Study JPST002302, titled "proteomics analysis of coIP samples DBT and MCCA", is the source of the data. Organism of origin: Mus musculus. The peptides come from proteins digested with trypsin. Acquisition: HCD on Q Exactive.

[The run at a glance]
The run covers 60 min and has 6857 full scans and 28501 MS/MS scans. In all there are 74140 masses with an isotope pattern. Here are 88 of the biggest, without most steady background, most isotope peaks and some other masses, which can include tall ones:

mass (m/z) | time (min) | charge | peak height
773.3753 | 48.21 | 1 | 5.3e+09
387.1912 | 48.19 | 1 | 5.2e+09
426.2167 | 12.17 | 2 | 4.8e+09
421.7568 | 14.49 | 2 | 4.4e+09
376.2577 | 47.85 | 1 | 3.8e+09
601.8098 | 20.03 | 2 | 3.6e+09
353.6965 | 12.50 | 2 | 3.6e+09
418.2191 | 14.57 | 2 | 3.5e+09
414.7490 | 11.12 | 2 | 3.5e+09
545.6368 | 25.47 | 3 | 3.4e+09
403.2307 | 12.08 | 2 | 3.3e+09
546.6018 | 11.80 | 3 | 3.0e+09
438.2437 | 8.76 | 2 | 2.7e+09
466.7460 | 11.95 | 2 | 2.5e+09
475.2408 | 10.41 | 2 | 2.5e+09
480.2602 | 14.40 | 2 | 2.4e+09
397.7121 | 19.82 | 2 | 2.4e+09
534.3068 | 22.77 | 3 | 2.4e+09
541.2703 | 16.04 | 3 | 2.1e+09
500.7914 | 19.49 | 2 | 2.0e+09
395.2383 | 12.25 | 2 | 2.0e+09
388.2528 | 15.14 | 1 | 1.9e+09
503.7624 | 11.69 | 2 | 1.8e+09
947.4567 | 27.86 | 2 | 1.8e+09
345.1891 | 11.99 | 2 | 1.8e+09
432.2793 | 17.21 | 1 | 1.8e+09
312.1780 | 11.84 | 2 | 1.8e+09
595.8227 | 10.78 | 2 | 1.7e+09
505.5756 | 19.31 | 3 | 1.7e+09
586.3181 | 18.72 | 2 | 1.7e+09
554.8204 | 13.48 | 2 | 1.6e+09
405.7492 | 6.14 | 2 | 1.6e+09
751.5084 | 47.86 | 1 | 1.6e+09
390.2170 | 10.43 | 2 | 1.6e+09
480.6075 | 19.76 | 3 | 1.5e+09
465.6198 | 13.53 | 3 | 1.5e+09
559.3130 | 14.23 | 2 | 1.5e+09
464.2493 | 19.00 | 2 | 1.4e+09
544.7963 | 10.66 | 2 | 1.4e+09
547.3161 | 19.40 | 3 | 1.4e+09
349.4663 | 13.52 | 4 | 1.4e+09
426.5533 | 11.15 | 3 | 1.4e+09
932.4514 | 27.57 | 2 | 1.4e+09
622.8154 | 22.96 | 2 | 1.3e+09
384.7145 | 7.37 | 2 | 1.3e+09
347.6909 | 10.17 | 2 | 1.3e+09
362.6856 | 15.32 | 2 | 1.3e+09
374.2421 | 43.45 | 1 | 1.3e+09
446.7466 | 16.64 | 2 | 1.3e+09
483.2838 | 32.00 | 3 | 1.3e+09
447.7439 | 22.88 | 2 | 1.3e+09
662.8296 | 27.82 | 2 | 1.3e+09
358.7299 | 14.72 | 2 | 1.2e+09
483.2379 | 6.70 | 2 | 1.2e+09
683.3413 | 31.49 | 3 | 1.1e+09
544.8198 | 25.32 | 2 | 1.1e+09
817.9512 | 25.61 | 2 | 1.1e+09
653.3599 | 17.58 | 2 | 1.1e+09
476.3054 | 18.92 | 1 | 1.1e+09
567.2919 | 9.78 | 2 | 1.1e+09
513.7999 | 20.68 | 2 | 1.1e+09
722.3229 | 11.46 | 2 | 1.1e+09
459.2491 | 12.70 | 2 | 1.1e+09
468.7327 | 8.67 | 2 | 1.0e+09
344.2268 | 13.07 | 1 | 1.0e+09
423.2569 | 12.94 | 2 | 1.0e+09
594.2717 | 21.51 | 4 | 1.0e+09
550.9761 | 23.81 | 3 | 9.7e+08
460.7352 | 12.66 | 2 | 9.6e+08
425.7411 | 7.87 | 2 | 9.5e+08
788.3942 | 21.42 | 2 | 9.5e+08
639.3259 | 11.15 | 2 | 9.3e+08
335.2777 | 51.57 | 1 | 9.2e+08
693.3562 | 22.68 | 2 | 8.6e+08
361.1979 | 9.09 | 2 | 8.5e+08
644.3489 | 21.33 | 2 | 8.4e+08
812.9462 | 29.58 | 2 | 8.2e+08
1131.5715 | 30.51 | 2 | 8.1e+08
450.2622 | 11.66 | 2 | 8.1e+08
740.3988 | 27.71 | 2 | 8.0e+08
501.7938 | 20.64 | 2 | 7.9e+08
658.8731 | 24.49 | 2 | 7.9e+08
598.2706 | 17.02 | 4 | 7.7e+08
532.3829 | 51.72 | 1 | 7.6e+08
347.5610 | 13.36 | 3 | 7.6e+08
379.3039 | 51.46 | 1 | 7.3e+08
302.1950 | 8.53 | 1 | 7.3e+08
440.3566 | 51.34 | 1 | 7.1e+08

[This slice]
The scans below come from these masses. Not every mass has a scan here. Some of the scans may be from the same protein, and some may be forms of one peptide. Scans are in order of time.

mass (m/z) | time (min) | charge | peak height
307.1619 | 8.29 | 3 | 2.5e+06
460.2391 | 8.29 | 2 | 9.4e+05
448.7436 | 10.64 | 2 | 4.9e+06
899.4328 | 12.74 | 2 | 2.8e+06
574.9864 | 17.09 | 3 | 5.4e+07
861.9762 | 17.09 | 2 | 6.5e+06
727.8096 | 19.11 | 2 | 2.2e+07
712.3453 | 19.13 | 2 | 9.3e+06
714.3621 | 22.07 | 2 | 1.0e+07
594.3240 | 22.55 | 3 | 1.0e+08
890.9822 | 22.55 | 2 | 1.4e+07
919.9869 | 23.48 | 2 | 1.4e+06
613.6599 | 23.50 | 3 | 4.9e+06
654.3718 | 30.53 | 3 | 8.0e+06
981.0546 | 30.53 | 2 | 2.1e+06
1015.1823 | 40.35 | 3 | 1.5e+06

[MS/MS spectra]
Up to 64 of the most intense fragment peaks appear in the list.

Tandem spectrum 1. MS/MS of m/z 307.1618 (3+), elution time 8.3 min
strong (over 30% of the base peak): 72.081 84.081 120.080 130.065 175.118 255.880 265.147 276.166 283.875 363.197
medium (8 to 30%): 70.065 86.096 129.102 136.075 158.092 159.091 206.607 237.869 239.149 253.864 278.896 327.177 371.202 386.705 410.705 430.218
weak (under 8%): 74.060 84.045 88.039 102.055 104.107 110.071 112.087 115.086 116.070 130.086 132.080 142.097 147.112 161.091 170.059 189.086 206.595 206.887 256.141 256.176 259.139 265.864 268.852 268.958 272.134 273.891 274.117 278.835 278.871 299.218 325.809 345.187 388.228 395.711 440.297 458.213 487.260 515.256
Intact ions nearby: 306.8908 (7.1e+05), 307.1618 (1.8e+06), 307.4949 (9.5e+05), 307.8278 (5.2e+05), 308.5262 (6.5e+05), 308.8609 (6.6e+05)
Likeliest peptide: VRDWSTR [99%]
Source protein: Scaffold protein ILK (Ilk, O55222)
Peak identities:
72.08  V immonium
74.06  T immonium
88.04  D immonium
112.09  R-NH3 immonium
120.08  b2-NH3++
158.09  y1-NH3
159.09  W immonium
175.12  y1
239.15  b2-NH3
256.18  b2
259.14  y2-NH3
276.17  y2
345.19  y3-H2O
363.20  y3
371.20  b3
410.71  y6++
458.21  internal RDW

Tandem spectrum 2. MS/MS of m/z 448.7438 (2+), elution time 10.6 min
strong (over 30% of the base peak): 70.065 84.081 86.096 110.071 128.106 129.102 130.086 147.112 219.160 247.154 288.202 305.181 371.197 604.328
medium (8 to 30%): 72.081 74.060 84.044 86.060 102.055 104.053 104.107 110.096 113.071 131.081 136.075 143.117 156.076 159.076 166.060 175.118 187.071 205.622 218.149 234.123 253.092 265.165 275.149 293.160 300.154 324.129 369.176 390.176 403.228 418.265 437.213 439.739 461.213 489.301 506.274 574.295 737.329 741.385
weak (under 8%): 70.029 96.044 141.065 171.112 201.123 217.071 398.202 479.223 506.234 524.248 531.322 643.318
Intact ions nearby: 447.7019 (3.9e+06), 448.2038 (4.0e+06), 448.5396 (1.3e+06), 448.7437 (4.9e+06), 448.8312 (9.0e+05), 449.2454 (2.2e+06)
Likeliest peptide: [Acetyl]-LHDALSAK [90%]
Source protein: Fumarate hydratase, mitochondrial (Fh, P97807)
Peak identities:
84.08  K-NH3 immonium
86.10  L/I immonium
110.07  H immonium
128.11  a1
129.10  y1-H2O
130.09  y1-NH3
131.08  internal SA-CO
141.07  internal SA-H2O
147.11  y1
159.08  internal SA
187.07  internal DA
201.12  y2-NH3
218.15  y2
253.09  internal HD
265.17  a2
275.15  b2-H2O
293.16  b2
300.15  internal DAL
305.18  y3
324.13  internal HDA
371.20  y7++
390.18  b3-H2O
418.27  y4
437.21  internal HDAL
439.74  parent-H2O++
461.21  b4-H2O
479.22  b4
489.30  y5
574.30  b5-H2O
604.33  y6
741.39  y7

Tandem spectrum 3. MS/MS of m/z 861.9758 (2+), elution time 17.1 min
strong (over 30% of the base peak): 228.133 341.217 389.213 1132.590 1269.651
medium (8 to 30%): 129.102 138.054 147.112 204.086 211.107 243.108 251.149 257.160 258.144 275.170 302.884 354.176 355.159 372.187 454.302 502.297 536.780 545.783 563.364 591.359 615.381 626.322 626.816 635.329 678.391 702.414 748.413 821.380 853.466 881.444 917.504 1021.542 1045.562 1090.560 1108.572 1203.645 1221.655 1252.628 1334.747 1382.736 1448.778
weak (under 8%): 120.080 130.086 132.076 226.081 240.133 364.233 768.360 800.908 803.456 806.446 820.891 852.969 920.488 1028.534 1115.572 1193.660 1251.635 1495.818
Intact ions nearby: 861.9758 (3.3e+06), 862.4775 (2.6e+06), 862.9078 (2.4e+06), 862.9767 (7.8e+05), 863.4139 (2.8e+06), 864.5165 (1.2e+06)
Likeliest peptide: VQLLHSQNTSLINQK [99%]
Source protein: Myosin-6 (Myh6, Q02566) (or a close relative)
Peak identities:
129.10  y1-H2O
130.09  y1-NH3
147.11  y1
211.11  b2-NH3
228.13  b2
243.11  internal QN
251.15  internal LH
257.16  y2-H2O
258.14  y2-NH3
275.17  y2
341.22  b3
364.23  internal LLH
372.19  y3-NH3
389.21  y3
454.30  b4
502.30  y4
545.78  b10-H2O++
563.36  a5
591.36  b5
615.38  y5
626.32  y11-H2O++
626.82  y11-NH3++
635.33  y11++
678.39  b6
702.41  y6
748.41  y13++
803.46  y7
806.45  b7
852.97  parent-H2O++
853.47  parent-NH3++
917.50  y8
920.49  b8
1021.54  b9
1028.53  y9-NH3
1045.56  y9
1090.56  b10-H2O
1108.57  b10
1115.57  y10-NH3
1132.59  y10
1193.66  a11
1203.65  b11-H2O
1221.66  b11
1251.64  y11-H2O
1252.63  y11-NH3
1269.65  y11
1334.75  b12
1382.74  y12
1448.78  b13
1495.82  y13

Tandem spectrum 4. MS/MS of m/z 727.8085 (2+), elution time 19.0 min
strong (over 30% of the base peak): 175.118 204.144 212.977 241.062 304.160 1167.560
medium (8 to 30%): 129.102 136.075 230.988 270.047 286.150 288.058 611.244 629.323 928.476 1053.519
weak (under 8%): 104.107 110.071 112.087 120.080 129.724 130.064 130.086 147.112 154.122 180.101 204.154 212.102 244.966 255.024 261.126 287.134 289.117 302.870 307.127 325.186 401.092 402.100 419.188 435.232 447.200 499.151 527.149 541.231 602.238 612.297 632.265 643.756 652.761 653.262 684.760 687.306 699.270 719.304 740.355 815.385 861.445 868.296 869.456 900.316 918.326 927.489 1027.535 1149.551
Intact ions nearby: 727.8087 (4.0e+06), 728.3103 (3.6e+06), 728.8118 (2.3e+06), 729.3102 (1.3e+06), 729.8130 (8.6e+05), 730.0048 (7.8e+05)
Likeliest peptide: not identified

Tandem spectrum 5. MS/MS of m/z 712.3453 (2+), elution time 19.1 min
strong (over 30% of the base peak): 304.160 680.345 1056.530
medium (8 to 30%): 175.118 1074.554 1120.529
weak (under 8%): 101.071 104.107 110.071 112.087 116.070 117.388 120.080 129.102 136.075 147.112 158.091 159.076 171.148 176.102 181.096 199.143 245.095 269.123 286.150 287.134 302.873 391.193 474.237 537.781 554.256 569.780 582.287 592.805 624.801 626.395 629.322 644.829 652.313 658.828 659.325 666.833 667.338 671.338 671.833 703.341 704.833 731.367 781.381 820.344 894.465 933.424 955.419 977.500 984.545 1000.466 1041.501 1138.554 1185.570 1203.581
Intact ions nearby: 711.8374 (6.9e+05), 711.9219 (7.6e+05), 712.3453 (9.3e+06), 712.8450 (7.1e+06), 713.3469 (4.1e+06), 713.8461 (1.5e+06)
Likeliest peptide: IM[Oxidation]NVIGEPIDER with a sodium ion in place of a proton (+21.982 Da); the site is not settled [40%]; something else [60%]
Source protein: ATP synthase F(1) complex catalytic subunit beta, mitochondrial (Atp5f1b, P56480), if the peptide is right
Peak identities:
112.09  R-NH3 immonium
158.09  y1-NH3
175.12  y1
286.15  y2-H2O
287.13  y2-NH3
304.16  y2
474.24  b4
582.29  y10++
629.32  y5
680.35  parent-CH4SO++
703.34  parent-H2O++
731.37  b7-CH4SO
820.34  y7-NH3
933.42  y8-NH3
1056.53  b10-CH4SO
1120.53  b10
1185.57  b11-CH4SO

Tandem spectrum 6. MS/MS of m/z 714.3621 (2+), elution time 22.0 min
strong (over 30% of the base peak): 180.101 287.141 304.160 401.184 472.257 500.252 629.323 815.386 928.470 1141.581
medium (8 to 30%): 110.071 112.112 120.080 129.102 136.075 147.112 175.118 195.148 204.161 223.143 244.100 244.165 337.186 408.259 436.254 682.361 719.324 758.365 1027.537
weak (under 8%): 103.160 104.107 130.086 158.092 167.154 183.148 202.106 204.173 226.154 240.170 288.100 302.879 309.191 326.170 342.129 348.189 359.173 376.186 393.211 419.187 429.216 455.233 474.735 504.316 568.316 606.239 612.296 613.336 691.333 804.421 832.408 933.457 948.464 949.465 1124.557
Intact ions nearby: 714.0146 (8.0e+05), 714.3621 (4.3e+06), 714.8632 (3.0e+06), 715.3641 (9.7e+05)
Likeliest peptide: [Delta:H(2)C(2)]-IM[Oxidation]NVIGEPIDER [90%]
Source protein: ATP synthase F(1) complex catalytic subunit beta, mitochondrial (Atp5f1b, P56480)
Peak identities:
112.11  a1
158.09  y1-NH3
175.12  y1
223.14  b2-CH4SO
287.14  b2
304.16  y2
326.17  internal PID
337.19  b3-CH4SO
401.18  b3
419.19  y3
436.25  b4-CH4SO
472.26  a4
500.25  b4
612.30  y5-NH3
613.34  b5
629.32  y5
682.36  parent-CH4SO++
758.37  y6
815.39  y7
928.47  y8
1027.54  y9
1124.56  b10
1141.58  y10

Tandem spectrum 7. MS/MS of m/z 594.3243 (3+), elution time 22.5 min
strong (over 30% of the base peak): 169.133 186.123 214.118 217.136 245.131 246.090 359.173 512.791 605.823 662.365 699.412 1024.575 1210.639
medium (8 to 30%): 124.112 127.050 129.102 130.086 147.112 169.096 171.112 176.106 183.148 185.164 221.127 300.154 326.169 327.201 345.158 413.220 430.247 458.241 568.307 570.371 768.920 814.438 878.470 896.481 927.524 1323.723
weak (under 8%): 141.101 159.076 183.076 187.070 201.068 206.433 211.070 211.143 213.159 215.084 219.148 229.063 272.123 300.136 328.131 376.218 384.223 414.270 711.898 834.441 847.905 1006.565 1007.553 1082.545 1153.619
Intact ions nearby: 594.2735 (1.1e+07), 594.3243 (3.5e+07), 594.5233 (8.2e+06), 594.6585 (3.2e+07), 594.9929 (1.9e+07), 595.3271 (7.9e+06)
Likeliest peptide: IMNVIGEPIDERGPIK [99%]
Source protein: ATP synthase F(1) complex catalytic subunit beta, mitochondrial (Atp5f1b, P56480)
Peak identities:
129.10  y1-H2O
130.09  y1-NH3
147.11  y1
159.08  internal GE-CO
171.11  internal IG
183.15  internal PI-CO
185.16  internal VI-CO
186.12  internal NV-CO
187.07  internal GE
211.14  internal PI
213.16  internal VI
214.12  internal NV
217.14  a2
245.13  b2
246.09  internal MN
300.15  internal IGE
326.17  internal PID
327.20  internal NVI
345.16  internal MNV
359.17  b3
384.22  internal NVIG
414.27  y4
430.25  a4
458.24  b4
512.79  y9++
568.31  y10-H2O++
570.37  y5
605.82  y11++
662.37  y12++
699.41  y6
711.90  y13++
768.92  y14++
814.44  y7
834.44  y15++
927.52  y8
1006.57  y9-H2O
1007.55  y9-NH3
1024.58  y9
1082.55  b10
1153.62  y10
1210.64  y11
1323.72  y12

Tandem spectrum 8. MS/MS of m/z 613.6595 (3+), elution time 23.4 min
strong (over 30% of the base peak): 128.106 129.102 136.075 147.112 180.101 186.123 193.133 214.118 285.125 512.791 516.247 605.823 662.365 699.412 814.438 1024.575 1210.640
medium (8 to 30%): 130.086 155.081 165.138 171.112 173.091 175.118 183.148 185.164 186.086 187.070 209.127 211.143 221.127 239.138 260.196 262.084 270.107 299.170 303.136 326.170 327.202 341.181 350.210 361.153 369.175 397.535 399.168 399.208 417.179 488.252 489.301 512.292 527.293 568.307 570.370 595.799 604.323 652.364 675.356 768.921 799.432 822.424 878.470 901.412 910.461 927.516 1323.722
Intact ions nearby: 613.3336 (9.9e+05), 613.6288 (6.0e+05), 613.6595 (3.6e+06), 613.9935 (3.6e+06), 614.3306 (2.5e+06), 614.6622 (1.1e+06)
Relative to scan 7, the neutral mass is about 58.01 Da heavier. Shared peaks include that scan's y8, y9, y9++, y11, y11++, y12, y12++ and y14++. Shifted by that mass: scan 7's b2 to 303.14, b3 to 417.18, b4 to 516.25.
Likeliest peptide: [Acetyl]-IM[Oxidation]NVIGEPIDERGPIK [85%]; something else [15%]
Source protein: ATP synthase F(1) complex catalytic subunit beta, mitochondrial (Atp5f1b, P56480)
Peak identities:
128.11  a1
129.10  y1-H2O
130.09  y1-NH3
147.11  y1
155.08  internal GP
171.11  internal IG
183.15  internal PI-CO
186.12  internal NV-CO
187.07  internal GE
211.14  internal PI
214.12  internal NV
239.14  b2-CH4SO
260.20  y2
262.08  internal M[Oxidation]N
285.13  b2-H2O
303.14  b2
326.17  internal PID
327.20  internal NVI
350.21  y6++
361.15  internal M[Oxidation]NV
399.17  b3-H2O
399.21  y7-NH3++
417.18  b3
488.25  a4
512.79  y9++
516.25  b4
568.31  y10-H2O++
570.37  y5
605.82  y11++
662.37  y12++
699.41  y6
768.92  y14++
814.44  y7
927.52  y8
1024.58  y9
1210.64  y11
1323.72  y12

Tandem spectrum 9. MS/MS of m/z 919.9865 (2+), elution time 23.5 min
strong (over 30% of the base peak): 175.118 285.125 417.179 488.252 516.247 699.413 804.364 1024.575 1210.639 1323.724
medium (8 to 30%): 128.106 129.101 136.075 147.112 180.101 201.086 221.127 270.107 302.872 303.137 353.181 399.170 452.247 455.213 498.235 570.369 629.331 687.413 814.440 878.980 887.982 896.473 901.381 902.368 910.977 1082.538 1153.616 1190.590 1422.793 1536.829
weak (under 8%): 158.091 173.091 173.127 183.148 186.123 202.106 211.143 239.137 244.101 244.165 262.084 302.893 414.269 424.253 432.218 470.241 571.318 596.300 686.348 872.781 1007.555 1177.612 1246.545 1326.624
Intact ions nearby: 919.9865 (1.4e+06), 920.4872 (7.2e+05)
Same neutral mass as scan 8, in a different charge state and at about the same time. Recurring here: scan 8's b4, y1, y5, y6, y7, y9, y11 and y12.
Likeliest peptide: [Acetyl]-IM[Oxidation]NVIGEPIDERGPIK [85%]; something else [15%]
Source protein: ATP synthase F(1) complex catalytic subunit beta, mitochondrial (Atp5f1b, P56480)
Peak identities:
128.11  a1
129.10  y1-H2O
147.11  y1
183.15  internal PI-CO
211.14  internal PI
239.14  b2-CH4SO
262.08  internal M[Oxidation]N
285.13  b2-H2O
303.14  b2
353.18  b3-CH4SO
399.17  b3-H2O
414.27  y4
417.18  b3
452.25  b4-CH4SO
455.21  internal EPID
488.25  a4
498.24  b4-H2O
516.25  b4
570.37  y5
629.33  b5
686.35  b6
699.41  y6
814.44  y7
887.98  parent-CH4SO++
910.98  parent-H2O++
1007.56  y9-NH3
1024.58  y9
1153.62  y10
1210.64  y11
1323.72  y12
1422.79  y13
1536.83  y14

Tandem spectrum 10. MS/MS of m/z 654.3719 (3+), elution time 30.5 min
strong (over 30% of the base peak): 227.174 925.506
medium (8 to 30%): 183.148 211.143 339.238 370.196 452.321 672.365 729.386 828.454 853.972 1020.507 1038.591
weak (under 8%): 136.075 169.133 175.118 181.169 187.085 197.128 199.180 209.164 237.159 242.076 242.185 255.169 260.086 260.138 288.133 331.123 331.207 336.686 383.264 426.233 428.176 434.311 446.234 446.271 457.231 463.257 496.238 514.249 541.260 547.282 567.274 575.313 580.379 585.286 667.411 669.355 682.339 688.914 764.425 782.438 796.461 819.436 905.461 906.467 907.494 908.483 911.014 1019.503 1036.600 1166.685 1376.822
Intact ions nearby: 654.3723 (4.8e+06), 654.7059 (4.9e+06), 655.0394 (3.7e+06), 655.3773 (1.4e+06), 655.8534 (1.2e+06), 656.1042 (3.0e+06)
Likeliest peptide: [Acetyl]-VLDSGAPIKIPVGPETLGR [85%]; something else [15%]
Source protein: ATP synthase F(1) complex catalytic subunit beta, mitochondrial (Atp5f1b, P56480)
Peak identities:
169.13  internal PV-CO
175.12  y1
183.15  internal PI-CO
197.13  internal PV
211.14  internal PI
227.17  a2
237.16  b2-H2O
242.08  internal DSG-H2O
242.19  internal IK
255.17  b2
260.09  internal DSG
331.12  internal DSGA
336.69  y6++
339.24  internal PIK
370.20  b3
446.27  y4
452.32  internal PIKI
457.23  b4
463.26  y9++
496.24  b5-H2O
514.25  b5
567.27  b6-H2O
575.31  y5
585.29  b6
672.37  y6
682.34  b7
688.91  y13++
729.39  y7
796.46  y16++
828.45  y8
853.97  y17++
907.49  y9-H2O
908.48  y9-NH3
925.51  y9
1036.60  b10
1038.59  y10
1166.69  y11
1376.82  y13

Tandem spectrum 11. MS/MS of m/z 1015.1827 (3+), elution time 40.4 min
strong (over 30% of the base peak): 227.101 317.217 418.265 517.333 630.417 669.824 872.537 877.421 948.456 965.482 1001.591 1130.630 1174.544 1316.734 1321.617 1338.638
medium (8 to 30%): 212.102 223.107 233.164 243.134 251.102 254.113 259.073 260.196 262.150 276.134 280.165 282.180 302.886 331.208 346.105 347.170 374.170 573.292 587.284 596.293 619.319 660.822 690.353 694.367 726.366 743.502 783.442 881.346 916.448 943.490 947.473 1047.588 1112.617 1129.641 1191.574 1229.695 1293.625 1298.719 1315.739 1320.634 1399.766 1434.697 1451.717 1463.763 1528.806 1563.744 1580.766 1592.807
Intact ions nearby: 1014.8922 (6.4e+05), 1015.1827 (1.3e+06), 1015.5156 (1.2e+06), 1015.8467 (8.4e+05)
Likeliest peptide: QFAPIHAEAPEFIEM[Oxidation]SVEQ[Deamidated]EILVTGIK [99%]
Source protein: ATP synthase F(1) complex catalytic subunit beta, mitochondrial (Atp5f1b, P56480)
Peak identities:
227.10  internal PE
243.13  internal IE
260.20  y2
276.13  b2
282.18  internal API
317.22  y3
347.17  b3
374.17  internal PEF
418.27  y4
517.33  y5
587.28  b11-H2O++
596.29  b11++
619.32  internal PIHAEA
630.42  y6
660.82  b12-H2O++
669.82  b12++
694.37  b6
726.37  b13++
743.50  y7
872.54  y8
877.42  b8-NH3
947.47  b9-H2O
948.46  b9-NH3
965.48  b9
1001.59  y9
1112.62  y10-H2O
1130.63  y10
1174.54  b11-NH3
1191.57  b11
1229.70  y11
1298.72  y12-H2O
1316.73  y12
1320.63  b12-H2O
1321.62  b12-NH3
1338.64  b12
1399.77  y13-CH4SO
1434.70  b13-NH3
1451.72  b13
1463.76  y13
1528.81  y14-CH4SO
1563.74  b14-NH3
1580.77  b14
1592.81  y14

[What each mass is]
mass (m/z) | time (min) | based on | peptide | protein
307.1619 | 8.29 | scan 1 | VRDWSTR | Ilk
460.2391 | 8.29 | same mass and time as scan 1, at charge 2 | VRDWSTR | Ilk
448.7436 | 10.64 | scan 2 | [Acetyl]-LHDALSAK | Fh
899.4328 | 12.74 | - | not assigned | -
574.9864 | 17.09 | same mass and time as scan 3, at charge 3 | VQLLHSQNTSLINQK | Myh6 (or a close relative)
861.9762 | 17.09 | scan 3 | VQLLHSQNTSLINQK | Myh6 (or a close relative)
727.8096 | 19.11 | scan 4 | not assigned | -
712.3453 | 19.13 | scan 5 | IM[Oxidation]NVIGEPIDER with a sodium ion in place of a proton (+21.982 Da) (unlocalised) (only a guess) | Atp5f1b, if the peptide is right
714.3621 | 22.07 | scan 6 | [Delta:H(2)C(2)]-IM[Oxidation]NVIGEPIDER | Atp5f1b
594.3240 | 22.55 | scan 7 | IMNVIGEPIDERGPIK | Atp5f1b
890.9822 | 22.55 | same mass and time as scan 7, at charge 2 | IMNVIGEPIDERGPIK | Atp5f1b
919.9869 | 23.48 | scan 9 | [Acetyl]-IM[Oxidation]NVIGEPIDERGPIK | Atp5f1b
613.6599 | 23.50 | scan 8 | [Acetyl]-IM[Oxidation]NVIGEPIDERGPIK | Atp5f1b
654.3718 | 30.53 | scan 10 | [Acetyl]-VLDSGAPIKIPVGPETLGR | Atp5f1b
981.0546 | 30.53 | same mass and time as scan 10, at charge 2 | [Acetyl]-VLDSGAPIKIPVGPETLGR | Atp5f1b
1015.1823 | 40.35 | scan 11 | QFAPIHAEAPEFIEM[Oxidation]SVEQ[Deamidated]EILVTGIK | Atp5f1b

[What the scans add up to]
- Scans 6, 7, 8, 9, 10 and 11: 4 peptides of ATP synthase F(1) complex catalytic subunit beta, mitochondrial (Atp5f1b, P56480). These scans cover residues 125-159 and 162-188 of its 529 residues. Scan 5 may belong here too.